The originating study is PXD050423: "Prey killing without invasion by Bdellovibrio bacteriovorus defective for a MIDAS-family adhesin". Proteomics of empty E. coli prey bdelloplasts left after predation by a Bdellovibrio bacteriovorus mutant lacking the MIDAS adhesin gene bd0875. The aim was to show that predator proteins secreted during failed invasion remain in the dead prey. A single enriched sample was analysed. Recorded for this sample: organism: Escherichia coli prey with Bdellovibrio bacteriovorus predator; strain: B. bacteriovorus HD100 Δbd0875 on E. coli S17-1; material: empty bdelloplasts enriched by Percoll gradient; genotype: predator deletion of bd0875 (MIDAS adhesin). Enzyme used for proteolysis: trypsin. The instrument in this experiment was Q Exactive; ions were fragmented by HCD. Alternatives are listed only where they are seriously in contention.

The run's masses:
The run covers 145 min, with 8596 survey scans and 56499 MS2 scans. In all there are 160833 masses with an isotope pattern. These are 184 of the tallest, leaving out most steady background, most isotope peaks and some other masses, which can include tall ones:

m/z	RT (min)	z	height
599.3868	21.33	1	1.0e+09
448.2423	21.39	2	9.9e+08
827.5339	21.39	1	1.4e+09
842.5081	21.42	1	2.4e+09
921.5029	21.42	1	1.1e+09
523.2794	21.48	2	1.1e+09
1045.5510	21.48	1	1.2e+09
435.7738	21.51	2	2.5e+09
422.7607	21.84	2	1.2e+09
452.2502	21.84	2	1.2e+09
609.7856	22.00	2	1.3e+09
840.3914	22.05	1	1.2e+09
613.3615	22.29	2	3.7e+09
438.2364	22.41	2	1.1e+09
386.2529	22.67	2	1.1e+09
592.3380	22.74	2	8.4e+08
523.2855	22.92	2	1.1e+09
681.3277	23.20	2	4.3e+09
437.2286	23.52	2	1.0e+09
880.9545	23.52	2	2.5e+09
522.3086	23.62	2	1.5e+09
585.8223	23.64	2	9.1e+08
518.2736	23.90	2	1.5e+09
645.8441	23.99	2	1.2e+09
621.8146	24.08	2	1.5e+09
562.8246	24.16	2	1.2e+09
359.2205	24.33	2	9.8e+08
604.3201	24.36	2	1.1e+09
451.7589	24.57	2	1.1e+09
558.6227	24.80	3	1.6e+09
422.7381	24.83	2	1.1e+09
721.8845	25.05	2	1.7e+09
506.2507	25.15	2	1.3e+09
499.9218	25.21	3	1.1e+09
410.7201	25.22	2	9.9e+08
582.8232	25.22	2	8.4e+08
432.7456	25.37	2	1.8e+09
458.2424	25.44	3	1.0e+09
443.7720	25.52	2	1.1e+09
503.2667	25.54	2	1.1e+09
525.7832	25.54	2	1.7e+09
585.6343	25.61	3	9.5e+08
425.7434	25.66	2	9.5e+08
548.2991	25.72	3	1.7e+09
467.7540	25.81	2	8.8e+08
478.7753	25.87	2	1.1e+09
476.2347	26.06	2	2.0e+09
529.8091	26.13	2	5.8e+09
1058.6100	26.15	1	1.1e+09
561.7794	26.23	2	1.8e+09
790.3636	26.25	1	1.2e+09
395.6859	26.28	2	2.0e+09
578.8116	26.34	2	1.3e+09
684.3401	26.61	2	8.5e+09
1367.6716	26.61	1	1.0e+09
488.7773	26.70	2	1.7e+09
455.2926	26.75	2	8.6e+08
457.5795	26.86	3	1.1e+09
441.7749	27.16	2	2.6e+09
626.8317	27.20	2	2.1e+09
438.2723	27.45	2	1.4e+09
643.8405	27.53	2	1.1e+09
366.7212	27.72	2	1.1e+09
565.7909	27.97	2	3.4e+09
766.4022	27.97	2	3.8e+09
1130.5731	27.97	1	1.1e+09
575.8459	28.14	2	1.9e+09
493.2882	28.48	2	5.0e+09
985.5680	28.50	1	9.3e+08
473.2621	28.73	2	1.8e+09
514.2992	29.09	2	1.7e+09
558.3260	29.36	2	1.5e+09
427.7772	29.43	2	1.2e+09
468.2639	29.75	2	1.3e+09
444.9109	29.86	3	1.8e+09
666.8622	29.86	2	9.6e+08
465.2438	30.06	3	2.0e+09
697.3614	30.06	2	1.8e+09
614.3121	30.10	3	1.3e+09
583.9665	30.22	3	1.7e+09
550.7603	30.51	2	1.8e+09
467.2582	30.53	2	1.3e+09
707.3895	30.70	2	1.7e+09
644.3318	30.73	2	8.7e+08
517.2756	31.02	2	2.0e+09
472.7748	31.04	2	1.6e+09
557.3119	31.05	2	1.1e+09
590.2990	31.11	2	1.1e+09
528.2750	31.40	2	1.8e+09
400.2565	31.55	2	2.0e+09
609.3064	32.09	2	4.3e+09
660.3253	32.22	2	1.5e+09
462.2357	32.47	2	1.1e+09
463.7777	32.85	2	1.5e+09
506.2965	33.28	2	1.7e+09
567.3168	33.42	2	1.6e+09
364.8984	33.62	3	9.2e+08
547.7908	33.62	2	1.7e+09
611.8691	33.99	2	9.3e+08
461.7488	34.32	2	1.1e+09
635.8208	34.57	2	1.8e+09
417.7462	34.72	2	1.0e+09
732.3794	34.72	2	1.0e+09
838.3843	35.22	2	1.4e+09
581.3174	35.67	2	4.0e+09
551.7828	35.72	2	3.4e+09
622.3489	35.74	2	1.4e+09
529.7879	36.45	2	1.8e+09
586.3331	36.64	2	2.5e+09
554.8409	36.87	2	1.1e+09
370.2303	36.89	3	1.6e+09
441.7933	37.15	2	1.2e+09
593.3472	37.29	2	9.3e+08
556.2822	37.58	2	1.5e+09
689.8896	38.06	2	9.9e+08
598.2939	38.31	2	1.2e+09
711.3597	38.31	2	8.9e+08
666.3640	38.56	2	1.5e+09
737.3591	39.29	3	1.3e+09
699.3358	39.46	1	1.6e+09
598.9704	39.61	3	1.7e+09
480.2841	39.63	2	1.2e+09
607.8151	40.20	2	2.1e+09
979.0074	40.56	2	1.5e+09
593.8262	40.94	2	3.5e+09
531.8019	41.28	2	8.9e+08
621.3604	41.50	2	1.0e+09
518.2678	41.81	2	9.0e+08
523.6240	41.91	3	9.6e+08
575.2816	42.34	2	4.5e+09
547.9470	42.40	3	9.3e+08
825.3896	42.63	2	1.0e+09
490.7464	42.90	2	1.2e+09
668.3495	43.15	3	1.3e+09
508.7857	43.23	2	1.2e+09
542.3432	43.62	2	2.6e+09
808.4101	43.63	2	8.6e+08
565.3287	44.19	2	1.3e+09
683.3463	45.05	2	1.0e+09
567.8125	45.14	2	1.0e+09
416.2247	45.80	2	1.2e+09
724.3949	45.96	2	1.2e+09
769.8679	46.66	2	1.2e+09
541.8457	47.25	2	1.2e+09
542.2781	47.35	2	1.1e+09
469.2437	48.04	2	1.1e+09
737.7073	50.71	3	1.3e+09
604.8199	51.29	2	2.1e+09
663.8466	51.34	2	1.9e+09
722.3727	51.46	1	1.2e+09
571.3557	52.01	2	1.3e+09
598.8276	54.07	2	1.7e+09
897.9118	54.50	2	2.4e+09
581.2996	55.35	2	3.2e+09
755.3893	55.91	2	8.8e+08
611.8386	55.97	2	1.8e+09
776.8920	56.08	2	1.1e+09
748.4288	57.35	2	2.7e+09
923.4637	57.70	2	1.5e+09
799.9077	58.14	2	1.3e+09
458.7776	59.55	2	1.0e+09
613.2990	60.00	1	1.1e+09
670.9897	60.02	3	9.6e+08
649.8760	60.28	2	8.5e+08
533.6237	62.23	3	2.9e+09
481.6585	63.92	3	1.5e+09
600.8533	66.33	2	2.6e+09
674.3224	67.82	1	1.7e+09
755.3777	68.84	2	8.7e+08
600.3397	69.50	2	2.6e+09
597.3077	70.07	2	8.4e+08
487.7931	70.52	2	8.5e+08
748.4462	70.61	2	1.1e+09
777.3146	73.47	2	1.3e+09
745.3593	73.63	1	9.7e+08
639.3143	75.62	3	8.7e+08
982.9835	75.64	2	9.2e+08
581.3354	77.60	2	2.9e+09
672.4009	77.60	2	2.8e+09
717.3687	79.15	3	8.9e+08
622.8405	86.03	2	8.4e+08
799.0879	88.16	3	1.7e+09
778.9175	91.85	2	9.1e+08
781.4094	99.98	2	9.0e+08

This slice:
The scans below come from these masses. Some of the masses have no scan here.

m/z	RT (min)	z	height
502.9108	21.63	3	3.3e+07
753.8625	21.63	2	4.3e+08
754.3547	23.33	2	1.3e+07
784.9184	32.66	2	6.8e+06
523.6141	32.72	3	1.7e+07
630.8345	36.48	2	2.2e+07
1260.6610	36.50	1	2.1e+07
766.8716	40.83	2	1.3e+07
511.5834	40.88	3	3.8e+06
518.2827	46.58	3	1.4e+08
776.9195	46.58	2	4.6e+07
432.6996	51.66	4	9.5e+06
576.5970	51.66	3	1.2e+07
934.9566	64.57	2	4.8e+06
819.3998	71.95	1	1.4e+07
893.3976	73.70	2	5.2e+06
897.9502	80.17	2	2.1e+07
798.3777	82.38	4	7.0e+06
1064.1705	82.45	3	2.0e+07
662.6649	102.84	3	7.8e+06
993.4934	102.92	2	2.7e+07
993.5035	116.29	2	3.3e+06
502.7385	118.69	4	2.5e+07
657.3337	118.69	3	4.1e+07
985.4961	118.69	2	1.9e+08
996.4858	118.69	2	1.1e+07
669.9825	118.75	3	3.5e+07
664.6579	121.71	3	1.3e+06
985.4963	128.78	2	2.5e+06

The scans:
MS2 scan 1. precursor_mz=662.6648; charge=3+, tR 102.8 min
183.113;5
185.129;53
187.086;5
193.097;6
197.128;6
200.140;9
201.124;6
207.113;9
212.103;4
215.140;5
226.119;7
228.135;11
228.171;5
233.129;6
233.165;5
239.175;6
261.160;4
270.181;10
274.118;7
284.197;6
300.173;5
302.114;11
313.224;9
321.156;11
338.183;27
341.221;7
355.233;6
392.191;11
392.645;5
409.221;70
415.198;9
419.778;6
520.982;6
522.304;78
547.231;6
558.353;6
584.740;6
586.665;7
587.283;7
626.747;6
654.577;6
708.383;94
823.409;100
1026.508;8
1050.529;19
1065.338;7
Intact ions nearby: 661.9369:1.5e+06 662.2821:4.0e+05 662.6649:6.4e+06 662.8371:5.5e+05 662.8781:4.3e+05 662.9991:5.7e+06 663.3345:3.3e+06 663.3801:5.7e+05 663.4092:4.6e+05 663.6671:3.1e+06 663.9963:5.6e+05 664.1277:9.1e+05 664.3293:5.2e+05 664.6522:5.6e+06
Peaks accounted for: {"y2": 338.183, "y3": 409.221, "y4": 522.304, "y5": 708.383, "y6": 823.409, "y8": 1050.529, "b2": 185.129, "b3": 284.197, "b4": 341.221, "y2-NH3": 321.156, "y3-NH3": 392.191, "a4": 313.224, "internal NL-CO": 200.140, "internal NL": 228.135, "internal VGL": 270.181, "internal DW-CO": 274.118, "internal WL": 300.173, "internal DW": 302.114, "internal LDW": 415.198}
Assignment: LAVGLYDGM(+15.99)NLDWLAYR
Chance of being right: 0.99

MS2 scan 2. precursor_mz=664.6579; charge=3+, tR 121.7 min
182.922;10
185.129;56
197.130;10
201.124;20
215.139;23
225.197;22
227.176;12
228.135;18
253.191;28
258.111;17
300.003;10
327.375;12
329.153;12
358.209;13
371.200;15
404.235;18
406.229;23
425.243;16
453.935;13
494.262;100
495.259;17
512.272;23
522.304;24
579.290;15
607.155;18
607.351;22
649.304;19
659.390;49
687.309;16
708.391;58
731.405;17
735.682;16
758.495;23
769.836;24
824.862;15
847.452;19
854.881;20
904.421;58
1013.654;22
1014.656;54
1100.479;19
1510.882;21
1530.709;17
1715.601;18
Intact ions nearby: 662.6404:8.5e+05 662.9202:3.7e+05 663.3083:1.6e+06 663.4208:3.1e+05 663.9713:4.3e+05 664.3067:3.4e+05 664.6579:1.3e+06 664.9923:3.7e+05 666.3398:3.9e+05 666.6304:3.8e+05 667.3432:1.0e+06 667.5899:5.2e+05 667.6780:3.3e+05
Peaks accounted for: {"y4": 522.304, "y5": 708.391, "y12^2": 769.836, "y14^2": 854.881, "y15^2": 904.421, "b2": 185.129, "internal AVG": 228.135}
Assignment: LAVGLYDGMNLDWLAYR with a sodium ion in place of a proton (+21.982 Da) (unlocalised)
Chance of being right: 0.40

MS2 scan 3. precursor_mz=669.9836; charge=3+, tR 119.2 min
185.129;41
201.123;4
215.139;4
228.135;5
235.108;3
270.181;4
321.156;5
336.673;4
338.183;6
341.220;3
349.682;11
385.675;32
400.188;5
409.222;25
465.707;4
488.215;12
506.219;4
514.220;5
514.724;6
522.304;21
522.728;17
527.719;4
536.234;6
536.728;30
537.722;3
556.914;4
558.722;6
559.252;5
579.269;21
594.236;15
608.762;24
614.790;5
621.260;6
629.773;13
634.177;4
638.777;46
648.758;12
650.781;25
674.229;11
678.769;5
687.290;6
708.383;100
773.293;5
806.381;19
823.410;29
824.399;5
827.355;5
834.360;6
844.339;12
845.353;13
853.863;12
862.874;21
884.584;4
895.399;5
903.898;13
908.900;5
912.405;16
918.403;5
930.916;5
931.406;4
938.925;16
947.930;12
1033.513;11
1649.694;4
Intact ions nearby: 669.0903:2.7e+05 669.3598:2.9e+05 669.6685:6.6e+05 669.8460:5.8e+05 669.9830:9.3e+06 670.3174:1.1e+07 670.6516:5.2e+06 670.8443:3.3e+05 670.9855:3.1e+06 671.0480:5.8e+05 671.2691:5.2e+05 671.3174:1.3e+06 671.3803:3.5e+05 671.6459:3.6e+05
Relative to scan 1, this peptide measures about 21.96 Da heavier. Shared peaks include scan 1's b2, b4, y2, y3, y4, y5 and y6.
Peaks accounted for: {"y2": 338.183, "y3": 409.222, "y4": 522.304, "y5": 708.383, "y6": 823.410, "y13^2": 834.360, "y14^2": 862.874, "y15^2": 912.405, "y16^2": 947.930, "b2": 185.129, "b4": 341.220, "b8": 827.355, "y2-NH3": 321.156, "y6-NH3": 806.381, "y8-NH3": 1033.513, "y11-H2O^2": 687.290, "y13-H2O": 1649.694, "y14-H2O^2": 853.863, "y15-NH3^2": 903.898, "y16-H2O^2": 938.925, "internal NL": 228.135, "internal AY": 235.108, "internal VGL": 270.181}
Assignment: LAVGLYDGMNLDWLAYR, carrying a calcium ion in place of two protons (+37.947 Da) at an undetermined site
Chance of being right: 0.90

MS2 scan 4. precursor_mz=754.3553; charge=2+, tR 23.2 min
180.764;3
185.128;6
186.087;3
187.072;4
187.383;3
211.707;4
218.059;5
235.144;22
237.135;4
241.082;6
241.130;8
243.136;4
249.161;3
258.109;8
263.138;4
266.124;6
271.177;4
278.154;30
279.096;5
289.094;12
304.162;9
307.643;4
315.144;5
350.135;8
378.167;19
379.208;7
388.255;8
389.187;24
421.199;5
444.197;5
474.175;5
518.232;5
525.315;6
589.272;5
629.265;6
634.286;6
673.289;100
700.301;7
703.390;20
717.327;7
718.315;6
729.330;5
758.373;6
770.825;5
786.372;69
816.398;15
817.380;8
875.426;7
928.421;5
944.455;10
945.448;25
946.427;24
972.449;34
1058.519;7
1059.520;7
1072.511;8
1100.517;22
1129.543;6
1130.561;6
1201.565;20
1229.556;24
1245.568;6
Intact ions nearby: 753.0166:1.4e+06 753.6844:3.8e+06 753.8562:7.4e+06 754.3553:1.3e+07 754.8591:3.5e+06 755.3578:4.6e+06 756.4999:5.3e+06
Peaks accounted for: {"y2": 304.162, "y5": 589.272, "y6": 718.315, "y7": 817.380, "y8": 946.427, "y9": 1059.520, "y10": 1130.561, "y11": 1245.568, "b2": 263.138, "b3": 378.167, "y6-H2O": 700.301, "y8-H2O": 928.421, "b10-H2O": 1072.511, "a2": 235.144}
Assignment: VYDALEVQ(+0.98)NGNER
Chance of being right: 0.55
Other contenders: VYDALEVQN(+0.98)GNER 0.20; VYDALEVQNGN(+0.98)ER 0.05

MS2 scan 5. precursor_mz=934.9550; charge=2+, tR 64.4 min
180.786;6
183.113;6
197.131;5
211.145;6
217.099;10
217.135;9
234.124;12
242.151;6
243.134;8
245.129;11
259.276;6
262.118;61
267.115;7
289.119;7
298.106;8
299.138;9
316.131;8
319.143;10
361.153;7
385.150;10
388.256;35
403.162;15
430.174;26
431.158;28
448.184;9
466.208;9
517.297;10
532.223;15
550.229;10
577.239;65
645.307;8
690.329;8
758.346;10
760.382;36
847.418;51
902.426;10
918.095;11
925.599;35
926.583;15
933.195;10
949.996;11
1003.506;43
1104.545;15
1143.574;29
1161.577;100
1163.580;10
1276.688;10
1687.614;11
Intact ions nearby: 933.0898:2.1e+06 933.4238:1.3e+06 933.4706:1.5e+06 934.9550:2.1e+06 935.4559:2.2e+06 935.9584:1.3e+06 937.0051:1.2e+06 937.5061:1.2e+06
Peaks accounted for: {"y4": 388.256, "y5": 517.297, "y8": 760.382, "y9": 847.418, "y11": 1003.506, "y12": 1104.545, "y13": 1161.577, "b4": 448.184, "y13-H2O": 1143.574, "b3-H2O": 316.131, "b4-H2O": 430.174, "b4-NH3": 431.158, "b5-H2O": 577.239, "b6-H2O": 690.329, "internal FN-CO": 234.124, "internal GAL": 242.151, "internal FN": 262.118, "internal GFN": 319.143, "internal GFNF": 466.208}
Assignment: EGFNFIGTGVSGGEEGALK
Chance of being right: 0.90

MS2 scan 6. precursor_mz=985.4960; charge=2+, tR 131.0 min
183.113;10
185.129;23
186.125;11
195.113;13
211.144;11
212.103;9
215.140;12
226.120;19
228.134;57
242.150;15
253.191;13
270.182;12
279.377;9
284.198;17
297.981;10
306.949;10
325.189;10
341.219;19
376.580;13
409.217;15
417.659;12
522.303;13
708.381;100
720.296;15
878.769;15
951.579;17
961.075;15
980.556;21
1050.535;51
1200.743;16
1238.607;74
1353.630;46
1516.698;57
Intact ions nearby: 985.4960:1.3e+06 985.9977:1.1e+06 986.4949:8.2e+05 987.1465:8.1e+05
Against scan 1, the neutral mass is about 16.00 Da lighter. Shared peaks include that scan's b2, b3, b4, y3, y4, y5 and y8.
Peaks accounted for: {"y3": 409.217, "y4": 522.303, "y5": 708.381, "y8": 1050.535, "y10": 1238.607, "y11": 1353.630, "y12": 1516.698, "b2": 185.129, "b3": 284.198, "b4": 341.219, "internal NL": 228.134, "internal VGL": 270.182}
Assignment: LAVGLYDGMNLDWLAYR
Chance of being right: 0.99

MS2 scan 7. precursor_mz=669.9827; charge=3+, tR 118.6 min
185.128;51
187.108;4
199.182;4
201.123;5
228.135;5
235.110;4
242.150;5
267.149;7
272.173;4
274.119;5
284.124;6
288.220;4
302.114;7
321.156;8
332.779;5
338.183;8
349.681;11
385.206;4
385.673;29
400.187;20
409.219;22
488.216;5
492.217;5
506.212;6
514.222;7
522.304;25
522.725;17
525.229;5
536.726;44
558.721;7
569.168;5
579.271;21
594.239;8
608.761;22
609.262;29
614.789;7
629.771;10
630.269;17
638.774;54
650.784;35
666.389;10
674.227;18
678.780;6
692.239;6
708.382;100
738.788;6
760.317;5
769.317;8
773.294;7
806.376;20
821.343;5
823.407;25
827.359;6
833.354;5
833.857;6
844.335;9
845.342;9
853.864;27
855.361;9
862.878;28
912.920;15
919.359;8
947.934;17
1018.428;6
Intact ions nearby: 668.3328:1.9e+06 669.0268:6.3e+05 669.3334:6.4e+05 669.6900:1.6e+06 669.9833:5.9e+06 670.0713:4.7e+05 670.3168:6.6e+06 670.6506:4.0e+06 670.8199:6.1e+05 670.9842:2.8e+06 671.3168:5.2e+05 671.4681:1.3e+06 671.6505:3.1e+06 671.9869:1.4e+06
Same precursor as scan 3. Recurring here: that scan's b8, y2, y3, y4, y5, y6, y14^2 and y16^2.
Peaks accounted for: {"y2": 338.183, "y3": 409.219, "y4": 522.304, "y5": 708.382, "y6": 823.407, "y14^2": 862.878, "y16^2": 947.934, "b2": 185.128, "b8": 827.359, "y2-NH3": 321.156, "y6-NH3": 806.376, "y12-NH3^2": 769.317, "y14-H2O^2": 853.864, "internal AVG": 228.135}
Assignment: LAVGLYDGMNLDWLAYR and a calcium ion in place of two protons (+37.947 Da), position not fixed by the fragments
Chance of being right: 0.90

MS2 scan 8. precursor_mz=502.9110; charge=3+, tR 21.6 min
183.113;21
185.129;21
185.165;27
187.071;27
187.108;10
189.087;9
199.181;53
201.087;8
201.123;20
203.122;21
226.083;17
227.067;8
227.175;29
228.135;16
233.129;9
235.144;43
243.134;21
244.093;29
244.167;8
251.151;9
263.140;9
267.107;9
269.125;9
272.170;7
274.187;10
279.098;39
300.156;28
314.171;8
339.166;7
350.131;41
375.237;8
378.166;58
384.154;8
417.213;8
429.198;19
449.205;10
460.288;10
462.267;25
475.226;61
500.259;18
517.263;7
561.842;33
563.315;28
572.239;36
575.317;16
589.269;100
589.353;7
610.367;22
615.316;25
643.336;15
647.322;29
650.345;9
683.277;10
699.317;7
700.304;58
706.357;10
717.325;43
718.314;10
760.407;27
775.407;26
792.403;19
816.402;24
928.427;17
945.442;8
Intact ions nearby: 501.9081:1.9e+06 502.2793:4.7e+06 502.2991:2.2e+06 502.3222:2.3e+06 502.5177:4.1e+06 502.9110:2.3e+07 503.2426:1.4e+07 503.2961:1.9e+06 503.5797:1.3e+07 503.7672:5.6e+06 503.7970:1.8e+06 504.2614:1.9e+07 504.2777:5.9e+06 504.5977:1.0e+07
Peaks accounted for: {"y4": 475.226, "y5": 589.269, "y6": 717.325, "y7": 816.402, "y8": 945.442, "b2": 263.140, "b3": 378.166, "b4": 449.205, "y5-NH3": 572.239, "y6-H2O": 699.317, "y6-NH3": 700.304, "a2": 235.144, "internal DAL": 300.156, "internal ALE": 314.171, "internal DALE": 429.198}
Assignment: VYDALEVQNGNER
Chance of being right: 0.99

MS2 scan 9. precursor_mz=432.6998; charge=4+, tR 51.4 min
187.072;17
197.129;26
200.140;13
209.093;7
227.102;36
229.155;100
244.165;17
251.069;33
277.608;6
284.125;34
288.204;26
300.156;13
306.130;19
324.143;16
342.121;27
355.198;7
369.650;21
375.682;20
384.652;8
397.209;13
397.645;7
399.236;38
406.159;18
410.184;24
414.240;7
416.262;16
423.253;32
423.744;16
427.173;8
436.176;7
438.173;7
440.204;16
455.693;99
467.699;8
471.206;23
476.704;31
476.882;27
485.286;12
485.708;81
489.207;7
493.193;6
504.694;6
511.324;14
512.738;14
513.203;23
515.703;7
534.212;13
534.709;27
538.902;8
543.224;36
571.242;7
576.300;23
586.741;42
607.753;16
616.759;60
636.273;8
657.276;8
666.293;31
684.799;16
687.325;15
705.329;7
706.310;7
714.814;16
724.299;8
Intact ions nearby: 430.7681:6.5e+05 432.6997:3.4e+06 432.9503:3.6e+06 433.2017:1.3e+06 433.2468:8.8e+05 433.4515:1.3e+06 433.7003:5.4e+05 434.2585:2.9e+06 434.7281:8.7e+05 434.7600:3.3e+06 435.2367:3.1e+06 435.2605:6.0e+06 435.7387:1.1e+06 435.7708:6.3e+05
Peaks accounted for: {"y2": 288.204, "y3": 416.262, "y4": 576.300, "y6^2": 436.176, "y7^2": 485.708, "y8^2": 543.224, "y9^2": 616.759, "y10^2": 666.293, "y11^2": 714.814, "b3": 300.156, "b4": 397.209, "y3-NH3": 399.236, "y6-H2O^2": 427.173, "y7-H2O^2": 476.704, "y8-H2O^2": 534.212, "y8-NH3^2": 534.709, "y9-H2O^2": 607.753, "y11-NH3^2": 706.310, "internal GEP": 284.125}
Assignment: LGEPVFDVQEC(+57.02)QIR with a calcium ion in place of two protons (+37.947 Da); the site is not settled
Chance of being right: 0.90

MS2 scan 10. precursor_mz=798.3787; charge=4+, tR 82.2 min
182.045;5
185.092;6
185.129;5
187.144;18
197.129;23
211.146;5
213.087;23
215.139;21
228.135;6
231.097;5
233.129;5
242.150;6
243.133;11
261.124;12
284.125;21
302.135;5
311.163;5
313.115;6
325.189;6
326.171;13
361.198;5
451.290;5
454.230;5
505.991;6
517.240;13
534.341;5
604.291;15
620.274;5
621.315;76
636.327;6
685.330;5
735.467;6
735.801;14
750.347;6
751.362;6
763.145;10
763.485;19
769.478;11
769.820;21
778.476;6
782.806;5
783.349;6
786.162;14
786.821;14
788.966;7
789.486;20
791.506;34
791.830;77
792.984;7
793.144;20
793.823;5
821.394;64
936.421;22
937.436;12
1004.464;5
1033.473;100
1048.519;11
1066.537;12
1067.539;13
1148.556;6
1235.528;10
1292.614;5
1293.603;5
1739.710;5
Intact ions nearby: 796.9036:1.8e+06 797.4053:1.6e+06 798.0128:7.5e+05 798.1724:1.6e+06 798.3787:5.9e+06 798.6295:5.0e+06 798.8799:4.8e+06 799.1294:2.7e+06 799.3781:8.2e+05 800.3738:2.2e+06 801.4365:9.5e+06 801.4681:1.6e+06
Peaks accounted for: {"y2": 361.198, "y4": 621.315, "y4^2": 311.163, "y6": 821.394, "y7": 936.421, "y8": 1033.473, "y8^2": 517.240, "y10": 1235.528, "b2": 215.139, "b12^2": 636.327, "y4-NH3": 604.291, "b2-H2O": 197.129, "b3-H2O": 326.171, "b5-H2O": 454.230, "a2": 187.144, "internal DP-CO": 185.092, "internal LA": 185.129, "internal PL": 211.146, "internal DP": 213.087, "internal VQ": 228.135, "internal TE": 231.097, "internal PY-CO": 233.129, "internal AGL": 242.150, "internal PY": 261.124, "internal PDA": 284.125, "internal TEA": 302.135, "internal PLSC(+57.02)VQ": 685.330}
Assignment: ITEAGLAYAHPFPLSC(+57.02)VQSDPDAEPYWR
Chance of being right: 0.90

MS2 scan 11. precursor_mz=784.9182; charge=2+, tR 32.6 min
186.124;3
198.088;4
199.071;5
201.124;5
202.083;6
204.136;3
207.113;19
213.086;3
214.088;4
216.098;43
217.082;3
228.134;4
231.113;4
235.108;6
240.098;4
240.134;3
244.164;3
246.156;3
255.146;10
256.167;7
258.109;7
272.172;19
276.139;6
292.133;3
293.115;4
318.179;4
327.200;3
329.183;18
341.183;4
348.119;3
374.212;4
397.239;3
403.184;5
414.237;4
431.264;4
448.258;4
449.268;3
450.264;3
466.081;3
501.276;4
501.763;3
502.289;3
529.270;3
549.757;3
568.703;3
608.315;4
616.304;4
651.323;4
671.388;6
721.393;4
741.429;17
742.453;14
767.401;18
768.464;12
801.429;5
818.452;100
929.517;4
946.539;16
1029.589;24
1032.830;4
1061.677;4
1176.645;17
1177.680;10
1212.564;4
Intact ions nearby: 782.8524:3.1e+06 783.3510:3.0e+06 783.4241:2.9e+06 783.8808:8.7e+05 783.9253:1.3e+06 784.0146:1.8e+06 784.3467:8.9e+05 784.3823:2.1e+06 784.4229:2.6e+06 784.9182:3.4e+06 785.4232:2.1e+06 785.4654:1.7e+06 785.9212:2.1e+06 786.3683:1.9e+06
Peaks accounted for: {"y2": 246.156, "y3": 374.212, "y5": 608.315, "y6": 721.393, "y7": 818.452, "y8": 946.539, "b2": 216.098, "b3": 329.183, "y7-NH3": 801.429, "y8-NH3": 929.517, "y9-CH4SO": 1029.589, "y10-CH4SO": 1176.645, "b2-H2O": 198.088, "b2-NH3": 199.071}
Assignment: TNLFM(+15.99)KPIFSQAR
Chance of being right: 0.99

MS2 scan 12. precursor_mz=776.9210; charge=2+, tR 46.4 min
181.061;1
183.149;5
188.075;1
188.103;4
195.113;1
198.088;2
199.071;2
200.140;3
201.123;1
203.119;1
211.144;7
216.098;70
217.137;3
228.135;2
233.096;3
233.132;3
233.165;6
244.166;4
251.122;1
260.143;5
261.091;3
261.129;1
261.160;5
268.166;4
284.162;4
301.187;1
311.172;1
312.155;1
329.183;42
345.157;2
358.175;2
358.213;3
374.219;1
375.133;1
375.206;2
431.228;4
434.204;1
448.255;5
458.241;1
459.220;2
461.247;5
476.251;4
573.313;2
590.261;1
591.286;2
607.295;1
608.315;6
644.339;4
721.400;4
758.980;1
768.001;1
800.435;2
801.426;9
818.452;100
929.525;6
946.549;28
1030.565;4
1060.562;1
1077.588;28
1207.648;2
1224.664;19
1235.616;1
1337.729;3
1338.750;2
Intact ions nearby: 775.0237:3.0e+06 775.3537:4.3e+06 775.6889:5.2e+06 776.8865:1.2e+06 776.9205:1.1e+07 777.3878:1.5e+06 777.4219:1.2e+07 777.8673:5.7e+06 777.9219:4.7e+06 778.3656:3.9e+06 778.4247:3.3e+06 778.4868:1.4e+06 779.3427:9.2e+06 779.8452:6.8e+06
Relative to scan 11, this peptide measures about 15.99 Da lighter. Recurring here: scan 11's b2, b3, y3, y5, y6, y7 and y8.
Peaks accounted for: {"y3": 374.219, "y4": 461.247, "y5": 608.315, "y6": 721.400, "y7": 818.452, "y8": 946.549, "y9": 1077.588, "y10": 1224.664, "y11": 1337.729, "b2": 216.098, "b3": 329.183, "b4": 476.251, "b5": 607.295, "y5-NH3": 591.286, "y7-H2O": 800.435, "y7-NH3": 801.426, "y8-NH3": 929.525, "y9-NH3": 1060.562, "b2-H2O": 198.088, "b2-NH3": 199.071, "b3-H2O": 311.172, "b3-NH3": 312.155, "b4-H2O": 458.241, "b4-NH3": 459.220, "b5-NH3": 590.261, "a2": 188.103, "a3": 301.187, "a4": 448.255, "internal PI-CO": 183.149, "internal NL-CO": 200.140, "internal PI": 211.144, "internal NL": 228.135, "internal LF-CO": 233.165, "internal MK": 260.143, "internal LF": 261.160, "internal PIF": 358.213, "internal NLF": 375.206, "internal FSQA": 434.204, "internal PIFSQA": 644.339}
Assignment: TNLFMKPIFSQAR
Chance of being right: 0.99

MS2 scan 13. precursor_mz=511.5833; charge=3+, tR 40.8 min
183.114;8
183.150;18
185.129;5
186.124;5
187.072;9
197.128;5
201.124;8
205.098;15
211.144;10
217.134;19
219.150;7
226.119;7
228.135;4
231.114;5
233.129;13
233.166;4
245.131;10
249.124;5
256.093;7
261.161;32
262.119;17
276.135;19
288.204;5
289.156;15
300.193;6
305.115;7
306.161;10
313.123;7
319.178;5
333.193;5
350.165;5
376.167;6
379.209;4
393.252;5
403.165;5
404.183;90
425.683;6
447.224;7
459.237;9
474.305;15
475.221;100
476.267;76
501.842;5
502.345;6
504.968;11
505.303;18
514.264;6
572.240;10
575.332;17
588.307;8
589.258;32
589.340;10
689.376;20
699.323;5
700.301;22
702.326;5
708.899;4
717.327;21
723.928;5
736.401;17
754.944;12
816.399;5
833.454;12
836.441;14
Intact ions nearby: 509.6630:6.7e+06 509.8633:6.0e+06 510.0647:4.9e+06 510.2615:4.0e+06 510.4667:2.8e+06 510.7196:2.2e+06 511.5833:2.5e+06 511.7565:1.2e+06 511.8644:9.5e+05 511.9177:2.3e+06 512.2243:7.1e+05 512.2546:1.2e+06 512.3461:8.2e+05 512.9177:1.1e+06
Against scan 8, this peptide measures about 26.02 Da heavier. Shared peaks include scan 8's y5 and y6. Shifted by that mass: that scan's b2 to 289.156, b3 to 404.183, b4 to 475.221.
Peaks accounted for: {"y5": 589.258, "y6": 717.327, "b2": 289.156, "b3": 404.183, "b4": 475.221, "b5": 588.307, "b7": 816.399, "y5-NH3": 572.240, "y6-NH3": 700.301, "y6-H2O^2": 350.165, "b6-H2O": 699.323, "a2": 261.161, "a4": 447.224}
Assignment: (+26.02)-VYDALEVQNGNER
Chance of being right: 0.85

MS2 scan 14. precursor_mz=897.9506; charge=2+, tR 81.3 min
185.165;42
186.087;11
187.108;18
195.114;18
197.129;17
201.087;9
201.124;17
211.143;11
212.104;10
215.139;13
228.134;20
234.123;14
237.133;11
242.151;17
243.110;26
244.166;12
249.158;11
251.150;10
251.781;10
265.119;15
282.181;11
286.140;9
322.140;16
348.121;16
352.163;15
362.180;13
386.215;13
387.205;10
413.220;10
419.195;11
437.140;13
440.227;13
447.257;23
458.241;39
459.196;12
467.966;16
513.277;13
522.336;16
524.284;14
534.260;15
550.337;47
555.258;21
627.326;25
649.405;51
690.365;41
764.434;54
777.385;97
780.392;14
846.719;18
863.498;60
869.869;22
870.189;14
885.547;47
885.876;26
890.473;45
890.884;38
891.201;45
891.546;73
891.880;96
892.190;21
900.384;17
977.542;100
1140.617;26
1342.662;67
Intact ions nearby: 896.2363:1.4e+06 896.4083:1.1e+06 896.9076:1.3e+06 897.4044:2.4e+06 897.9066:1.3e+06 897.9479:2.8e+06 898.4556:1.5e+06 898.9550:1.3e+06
Peaks accounted for: {"b2": 187.108, "b5": 550.337, "b6": 649.405, "b7": 764.434, "b8": 863.498, "b9": 977.542, "b10": 1140.617, "b12": 1342.662, "y3-H2O": 322.140, "b3-H2O": 282.181, "internal HVD": 352.163}
Assignment: VSLIHVDVNYSDLYTG
Chance of being right: 0.99

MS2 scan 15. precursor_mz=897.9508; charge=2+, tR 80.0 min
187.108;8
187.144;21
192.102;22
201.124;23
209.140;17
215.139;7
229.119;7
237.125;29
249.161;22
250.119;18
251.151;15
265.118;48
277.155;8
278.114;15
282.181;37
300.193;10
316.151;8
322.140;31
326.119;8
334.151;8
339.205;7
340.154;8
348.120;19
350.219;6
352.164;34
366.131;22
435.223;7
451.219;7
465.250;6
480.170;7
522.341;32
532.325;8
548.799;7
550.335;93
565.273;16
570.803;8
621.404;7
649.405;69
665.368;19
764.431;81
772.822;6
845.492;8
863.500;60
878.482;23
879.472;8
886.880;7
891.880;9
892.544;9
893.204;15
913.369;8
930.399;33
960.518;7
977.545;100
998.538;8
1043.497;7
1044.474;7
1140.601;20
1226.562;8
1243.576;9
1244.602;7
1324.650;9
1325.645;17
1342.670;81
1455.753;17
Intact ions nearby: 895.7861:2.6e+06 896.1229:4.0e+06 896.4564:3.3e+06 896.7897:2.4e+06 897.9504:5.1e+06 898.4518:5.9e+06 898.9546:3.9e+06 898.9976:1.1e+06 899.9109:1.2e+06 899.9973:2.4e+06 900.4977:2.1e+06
Same precursor as scan 14. Recurring here: that scan's b2, b5, b6, b7, b8, b9, b10 and b12.
Peaks accounted for: {"y3": 340.154, "b2": 187.108, "b3": 300.193, "b5": 550.335, "b6": 649.405, "b7": 764.431, "b8": 863.500, "b9": 977.545, "b10": 1140.601, "b10^2": 570.803, "b12": 1342.670, "b13": 1455.753, "y3-H2O": 322.140, "y4-H2O": 435.223, "b3-H2O": 282.181, "b5-H2O": 532.325, "b8-H2O": 845.492, "b9-NH3": 960.518, "b12-H2O": 1324.650, "b12-NH3": 1325.645, "a5": 522.341, "internal SL": 201.124, "internal DL": 229.119, "internal YT-CO": 237.125, "internal LY-CO": 249.161, "internal NY-CO": 250.119, "internal IH": 251.151, "internal YT": 265.118, "internal LY": 277.155, "internal NY": 278.114, "internal SDL": 316.151, "internal YSD-H2O": 348.120, "internal IHV": 350.219, "internal HVD": 352.164, "internal YSD": 366.131, "internal IHVD": 465.250}
Assignment: VSLIHVDVNYSDLYTG
Chance of being right: 0.99

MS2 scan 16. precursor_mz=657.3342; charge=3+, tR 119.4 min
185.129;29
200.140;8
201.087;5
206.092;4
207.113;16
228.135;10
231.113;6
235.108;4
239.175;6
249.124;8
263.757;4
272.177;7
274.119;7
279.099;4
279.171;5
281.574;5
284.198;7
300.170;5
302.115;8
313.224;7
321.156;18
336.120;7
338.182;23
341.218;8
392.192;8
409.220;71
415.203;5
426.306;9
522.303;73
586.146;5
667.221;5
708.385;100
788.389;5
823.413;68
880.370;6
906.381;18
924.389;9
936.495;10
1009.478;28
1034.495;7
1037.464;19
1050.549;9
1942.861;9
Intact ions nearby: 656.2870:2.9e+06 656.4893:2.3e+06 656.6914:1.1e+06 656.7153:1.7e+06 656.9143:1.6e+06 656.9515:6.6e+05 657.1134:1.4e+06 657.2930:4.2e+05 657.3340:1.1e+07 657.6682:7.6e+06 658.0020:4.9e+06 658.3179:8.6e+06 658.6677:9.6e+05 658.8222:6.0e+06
Same neutral mass as scan 6, at another charge, but 12 min earlier. Shared peaks include scan 6's b2, b3, b4, y3, y4, y5 and y8.
Peaks accounted for: {"y2": 338.182, "y3": 409.220, "y4": 522.303, "y5": 708.385, "y6": 823.413, "y7": 936.495, "y8": 1050.549, "b2": 185.129, "b3": 284.198, "b4": 341.218, "b10": 1034.495, "y2-NH3": 321.156, "y3-NH3": 392.192, "a4": 313.224, "internal NL-CO": 200.140, "internal AY-CO": 207.113, "internal NL": 228.135, "internal AY": 235.108, "internal WL-CO": 272.177, "internal DW-CO": 274.119, "internal YD": 279.099, "internal WL": 300.170, "internal DW": 302.115, "internal YDG": 336.120}
Assignment: LAVGLYDGMNLDWLAYR
Chance of being right: 0.99

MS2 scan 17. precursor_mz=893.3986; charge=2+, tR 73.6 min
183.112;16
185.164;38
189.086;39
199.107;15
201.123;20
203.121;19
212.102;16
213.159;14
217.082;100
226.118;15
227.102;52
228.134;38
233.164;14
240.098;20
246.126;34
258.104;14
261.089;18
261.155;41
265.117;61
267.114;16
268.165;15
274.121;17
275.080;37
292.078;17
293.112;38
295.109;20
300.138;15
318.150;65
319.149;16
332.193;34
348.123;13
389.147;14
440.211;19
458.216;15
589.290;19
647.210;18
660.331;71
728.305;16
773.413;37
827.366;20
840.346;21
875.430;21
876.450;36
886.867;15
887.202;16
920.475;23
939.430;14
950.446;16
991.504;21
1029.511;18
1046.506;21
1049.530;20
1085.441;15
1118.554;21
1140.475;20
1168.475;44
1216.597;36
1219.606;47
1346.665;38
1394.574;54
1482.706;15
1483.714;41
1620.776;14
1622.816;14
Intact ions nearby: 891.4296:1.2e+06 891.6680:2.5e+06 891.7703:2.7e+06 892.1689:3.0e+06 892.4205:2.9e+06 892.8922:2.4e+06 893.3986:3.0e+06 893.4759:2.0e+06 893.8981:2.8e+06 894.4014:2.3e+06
Peaks accounted for: {"y3": 261.155, "y4": 332.193, "y6": 589.290, "y7": 660.331, "y8": 773.413, "y9": 920.475, "y10": 991.504, "y12": 1219.606, "b2": 293.112, "b5-NH3": 647.210, "a2": 265.117, "internal PMA": 300.138}
Assignment: YEC(+57.02)NPMAFLAEQAGGK
Chance of being right: 0.99

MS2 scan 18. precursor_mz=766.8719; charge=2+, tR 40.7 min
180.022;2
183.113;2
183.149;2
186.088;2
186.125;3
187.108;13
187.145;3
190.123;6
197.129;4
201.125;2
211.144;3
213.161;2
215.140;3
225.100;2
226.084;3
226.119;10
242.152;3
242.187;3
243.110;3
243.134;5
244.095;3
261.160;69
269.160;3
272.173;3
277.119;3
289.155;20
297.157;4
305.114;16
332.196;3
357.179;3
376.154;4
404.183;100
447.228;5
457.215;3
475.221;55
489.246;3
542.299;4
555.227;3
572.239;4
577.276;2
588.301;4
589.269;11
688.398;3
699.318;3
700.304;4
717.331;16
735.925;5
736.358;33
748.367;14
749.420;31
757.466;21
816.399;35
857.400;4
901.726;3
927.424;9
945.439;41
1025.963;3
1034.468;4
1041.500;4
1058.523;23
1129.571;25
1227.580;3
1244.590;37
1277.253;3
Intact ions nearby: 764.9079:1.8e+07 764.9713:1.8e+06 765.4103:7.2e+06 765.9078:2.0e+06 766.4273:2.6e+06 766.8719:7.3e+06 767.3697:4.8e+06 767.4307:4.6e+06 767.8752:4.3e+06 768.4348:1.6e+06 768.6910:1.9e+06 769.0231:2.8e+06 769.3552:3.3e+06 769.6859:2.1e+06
The same neutral mass as scan 13, in a different charge state and at about the same time. The peaks in common include that scan's b2, b3, b4, b5, y5 and y6.
Peaks accounted for: {"y5": 589.269, "y6": 717.331, "y8": 945.439, "y10": 1129.571, "y11": 1244.590, "b2": 289.155, "b3": 404.183, "b4": 475.221, "b5": 588.301, "b9": 1058.523, "y5-NH3": 572.239, "y6-H2O": 699.318, "y6-NH3": 700.304, "y8-H2O": 927.424, "b4-H2O": 457.215, "b9-NH3": 1041.500, "a2": 261.160, "a4": 447.228, "internal LE-CO": 215.140, "internal NE-H2O": 226.084, "internal QN": 243.110, "internal LE": 243.134, "internal NE": 244.095, "internal EVQ": 357.179}
Assignment: (+26.02)-VYDALEVQNGNER
Chance of being right: 0.85

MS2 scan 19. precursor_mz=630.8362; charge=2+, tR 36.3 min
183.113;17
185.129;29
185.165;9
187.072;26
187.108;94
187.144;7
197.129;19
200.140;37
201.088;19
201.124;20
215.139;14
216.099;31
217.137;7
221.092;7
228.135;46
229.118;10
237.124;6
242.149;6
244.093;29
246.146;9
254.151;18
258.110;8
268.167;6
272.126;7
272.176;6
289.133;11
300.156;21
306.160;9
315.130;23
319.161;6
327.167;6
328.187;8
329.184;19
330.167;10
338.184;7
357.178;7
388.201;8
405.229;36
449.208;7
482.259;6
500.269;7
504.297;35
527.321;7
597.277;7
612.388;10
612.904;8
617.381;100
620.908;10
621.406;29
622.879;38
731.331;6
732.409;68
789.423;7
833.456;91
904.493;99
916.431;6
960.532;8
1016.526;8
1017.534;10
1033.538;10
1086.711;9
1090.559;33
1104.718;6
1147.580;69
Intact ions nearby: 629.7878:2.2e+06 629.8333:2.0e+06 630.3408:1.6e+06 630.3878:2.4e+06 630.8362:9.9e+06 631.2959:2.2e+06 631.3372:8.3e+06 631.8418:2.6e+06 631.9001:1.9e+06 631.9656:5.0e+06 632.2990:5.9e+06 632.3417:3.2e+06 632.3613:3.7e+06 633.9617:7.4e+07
Peaks accounted for: {"y2": 306.160, "y3": 405.229, "y4": 504.297, "y5": 617.381, "y6": 732.409, "y7": 833.456, "y8": 904.493, "y9": 1033.538, "y10": 1090.559, "y11": 1147.580, "b3": 228.135, "b4": 357.178, "y2-NH3": 289.133, "y3-NH3": 388.201, "a3": 200.140, "a4": 329.184, "internal GE": 187.072, "internal EA": 201.088, "internal DI-CO": 201.124, "internal DI": 229.118, "internal GGE": 244.093, "internal GEA": 258.110, "internal GGEA": 315.130, "internal DIV": 328.187, "internal TDI": 330.167}
Assignment: LGGEATDIVVMR
Chance of being right: 0.99

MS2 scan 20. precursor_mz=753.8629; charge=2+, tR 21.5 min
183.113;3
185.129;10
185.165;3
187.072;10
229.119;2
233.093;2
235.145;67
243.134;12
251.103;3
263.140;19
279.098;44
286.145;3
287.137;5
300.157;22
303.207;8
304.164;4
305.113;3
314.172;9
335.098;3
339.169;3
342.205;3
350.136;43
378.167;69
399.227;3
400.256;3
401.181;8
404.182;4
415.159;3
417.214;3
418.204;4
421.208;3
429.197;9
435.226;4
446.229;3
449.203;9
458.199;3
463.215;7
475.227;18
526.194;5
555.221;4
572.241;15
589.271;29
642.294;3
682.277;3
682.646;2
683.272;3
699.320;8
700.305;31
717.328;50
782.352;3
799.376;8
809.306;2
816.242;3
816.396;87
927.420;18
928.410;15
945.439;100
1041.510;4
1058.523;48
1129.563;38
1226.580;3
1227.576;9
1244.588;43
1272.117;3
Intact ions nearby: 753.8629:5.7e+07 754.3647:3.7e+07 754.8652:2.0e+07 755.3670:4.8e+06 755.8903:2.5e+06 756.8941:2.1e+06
Same neutral mass as scan 8, in a different charge state and at about the same time. Shared peaks include scan 8's b2, b3, b4, y4, y5, y6, y7 and y8.
Peaks accounted for: {"y2": 304.164, "y3": 418.204, "y4": 475.227, "y5": 589.271, "y6": 717.328, "y7": 816.396, "y8": 945.439, "y9": 1058.523, "y10": 1129.563, "y11": 1244.588, "b2": 263.140, "b3": 378.167, "b4": 449.203, "y2-NH3": 287.137, "y3-NH3": 401.181, "y4-NH3": 458.199, "y5-NH3": 572.241, "y6-H2O": 699.320, "y6-NH3": 700.305, "y7-NH3": 799.376, "y8-H2O": 927.420, "y8-NH3": 928.410, "y11-H2O": 1226.580, "a2": 235.145, "a4": 421.208, "internal AL": 185.129, "internal DA": 187.072, "internal EV": 229.119, "internal LE": 243.134, "internal YD-CO": 251.103, "internal YD": 279.098, "internal DAL": 300.157, "internal ALE": 314.172, "internal LEV": 342.205, "internal YDA": 350.136, "internal NGNE": 415.159, "internal DALE": 429.197}
Assignment: VYDALEVQNGNER
Chance of being right: 0.99

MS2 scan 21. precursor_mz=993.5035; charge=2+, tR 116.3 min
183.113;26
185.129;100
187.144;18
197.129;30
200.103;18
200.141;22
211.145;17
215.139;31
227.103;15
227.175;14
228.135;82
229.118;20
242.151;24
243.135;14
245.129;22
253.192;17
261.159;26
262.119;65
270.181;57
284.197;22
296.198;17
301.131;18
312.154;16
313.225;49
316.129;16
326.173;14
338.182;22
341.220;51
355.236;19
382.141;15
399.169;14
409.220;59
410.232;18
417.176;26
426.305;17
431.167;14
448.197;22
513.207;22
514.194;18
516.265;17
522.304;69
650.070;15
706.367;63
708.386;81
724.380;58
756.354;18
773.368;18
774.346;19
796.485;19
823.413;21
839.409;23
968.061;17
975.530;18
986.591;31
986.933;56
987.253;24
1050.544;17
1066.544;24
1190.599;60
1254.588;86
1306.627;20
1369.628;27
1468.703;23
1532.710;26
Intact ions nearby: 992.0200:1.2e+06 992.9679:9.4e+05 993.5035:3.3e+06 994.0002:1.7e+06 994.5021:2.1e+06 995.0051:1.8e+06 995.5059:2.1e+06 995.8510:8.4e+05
The same neutral mass as scan 1, in a different charge state, but 14 min later. The peaks in common include scan 1's b3, b4, y2, y3, y4, y5, y6 and y8.
Peaks accounted for: {"y2": 338.182, "y3": 409.220, "y4": 522.304, "y5": 708.386, "y6": 823.413, "y8": 1050.544, "y10": 1254.588, "y11": 1369.628, "b2": 185.129, "b3": 284.197, "b4": 341.220, "y10-CH4SO": 1190.599, "a4": 313.225, "internal AVG": 228.135, "internal VGL": 270.181}
Assignment: LAVGLYDGM(+15.99)NLDWLAYR
Chance of being right: 0.90

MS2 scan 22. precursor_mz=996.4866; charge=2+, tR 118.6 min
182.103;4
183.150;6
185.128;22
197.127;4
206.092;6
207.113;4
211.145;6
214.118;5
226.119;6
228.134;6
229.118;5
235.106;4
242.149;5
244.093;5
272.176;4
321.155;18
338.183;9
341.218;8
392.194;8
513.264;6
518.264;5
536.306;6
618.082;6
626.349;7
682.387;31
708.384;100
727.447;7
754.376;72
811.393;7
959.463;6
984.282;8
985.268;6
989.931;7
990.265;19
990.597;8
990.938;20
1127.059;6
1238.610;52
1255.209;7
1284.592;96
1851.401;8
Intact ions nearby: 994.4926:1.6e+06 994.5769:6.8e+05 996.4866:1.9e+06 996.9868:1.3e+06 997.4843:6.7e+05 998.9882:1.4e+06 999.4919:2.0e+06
Peaks accounted for: {"y2": 338.183, "y5": 708.384, "y10": 1238.610, "b2": 185.128, "b4": 341.218, "b7": 754.376, "b8": 811.393, "b12": 1284.592, "y2-NH3": 321.155, "y3-NH3": 392.194, "internal AY-CO": 207.113, "internal NL": 228.134, "internal LD": 229.118, "internal AY": 235.106}
Assignment: LAVGLYDGMNLDWLAYR with a sodium ion in place of a proton (+21.982 Da) (unlocalised)
Chance of being right: 0.40

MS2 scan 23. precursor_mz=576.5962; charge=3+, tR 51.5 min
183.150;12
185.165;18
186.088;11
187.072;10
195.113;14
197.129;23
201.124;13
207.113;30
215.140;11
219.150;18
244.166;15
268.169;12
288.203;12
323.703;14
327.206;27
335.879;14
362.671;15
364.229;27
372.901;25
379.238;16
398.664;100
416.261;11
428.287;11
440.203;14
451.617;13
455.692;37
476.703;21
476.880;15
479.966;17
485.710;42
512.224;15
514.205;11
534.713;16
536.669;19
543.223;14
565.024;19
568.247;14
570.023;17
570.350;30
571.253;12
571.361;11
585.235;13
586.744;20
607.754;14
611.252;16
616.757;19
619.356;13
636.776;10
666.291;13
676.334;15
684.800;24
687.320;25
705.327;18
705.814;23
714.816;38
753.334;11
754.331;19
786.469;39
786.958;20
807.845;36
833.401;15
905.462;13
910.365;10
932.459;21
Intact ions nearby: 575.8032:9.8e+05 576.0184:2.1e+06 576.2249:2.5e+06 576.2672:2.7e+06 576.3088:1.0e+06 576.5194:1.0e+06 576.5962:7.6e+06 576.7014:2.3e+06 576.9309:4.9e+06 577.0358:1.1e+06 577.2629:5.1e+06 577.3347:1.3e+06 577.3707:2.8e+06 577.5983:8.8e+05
The same neutral mass as scan 9, at another charge and at about the same time. A modification may sit on another residue here, which would move the fragments between the two sites. Shared peaks include that scan's y2, y3, y8^2, y9^2, y10^2 and y11^2.
Peaks accounted for: {"y2": 288.203, "y3": 416.261, "y5": 705.327, "y6": 833.401, "y7": 932.459, "y8^2": 543.223, "y9^2": 616.757, "y10^2": 666.291, "y11^2": 714.816, "y11^3": 476.880, "y13^2": 807.845, "y5-H2O": 687.320, "y8-NH3^2": 534.713, "y9-H2O^2": 607.754, "y11-H2O^2": 705.814}
Assignment: LGEPVFDVQEC(+57.02)QIR and a calcium ion in place of two protons (+37.947 Da), position not fixed by the fragments
Chance of being right: 0.90

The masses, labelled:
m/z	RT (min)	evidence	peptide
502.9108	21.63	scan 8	VYDALEVQNGNER
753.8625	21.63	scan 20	VYDALEVQNGNER
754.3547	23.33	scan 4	VYDALEVQ(+0.98)NGNER (site uncertain)
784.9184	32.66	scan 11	TNLFM(+15.99)KPIFSQAR
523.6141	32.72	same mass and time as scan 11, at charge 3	TNLFM(+15.99)KPIFSQAR
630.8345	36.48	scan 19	LGGEATDIVVMR
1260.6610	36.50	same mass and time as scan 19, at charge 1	LGGEATDIVVMR
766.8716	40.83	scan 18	(+26.02)-VYDALEVQNGNER
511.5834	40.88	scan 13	(+26.02)-VYDALEVQNGNER
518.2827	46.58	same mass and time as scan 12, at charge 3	TNLFMKPIFSQAR
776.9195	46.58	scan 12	TNLFMKPIFSQAR
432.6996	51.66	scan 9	LGEPVFDVQEC(+57.02)QIR with a calcium ion in place of two protons (+37.947 Da); the site is not settled
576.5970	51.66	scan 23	LGEPVFDVQEC(+57.02)QIR with a calcium ion in place of two protons (+37.947 Da); the site is not settled
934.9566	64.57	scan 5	EGFNFIGTGVSGGEEGALK
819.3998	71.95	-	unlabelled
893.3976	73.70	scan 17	YEC(+57.02)NPMAFLAEQAGGK
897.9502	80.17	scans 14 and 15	VSLIHVDVNYSDLYTG
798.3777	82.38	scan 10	ITEAGLAYAHPFPLSC(+57.02)VQSDPDAEPYWR
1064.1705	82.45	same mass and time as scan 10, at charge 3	ITEAGLAYAHPFPLSC(+57.02)VQSDPDAEPYWR
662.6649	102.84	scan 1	LAVGLYDGM(+15.99)NLDWLAYR
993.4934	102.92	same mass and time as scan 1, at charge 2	LAVGLYDGM(+15.99)NLDWLAYR
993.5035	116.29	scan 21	LAVGLYDGM(+15.99)NLDWLAYR
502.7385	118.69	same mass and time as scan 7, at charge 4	LAVGLYDGMNLDWLAYR plus a calcium ion in place of two protons (+37.947 Da), site not determined
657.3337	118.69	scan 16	LAVGLYDGMNLDWLAYR
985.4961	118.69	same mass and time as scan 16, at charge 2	LAVGLYDGMNLDWLAYR
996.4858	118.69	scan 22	LAVGLYDGMNLDWLAYR with a sodium ion in place of a proton (+21.982 Da) (unlocalised) (only a guess)
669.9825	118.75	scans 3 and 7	LAVGLYDGMNLDWLAYR + a calcium ion in place of two protons (+37.947 Da) (site open)
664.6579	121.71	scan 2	LAVGLYDGMNLDWLAYR with a sodium ion in place of a proton (+21.982 Da) (unlocalised) (only a guess)
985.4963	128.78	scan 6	LAVGLYDGMNLDWLAYR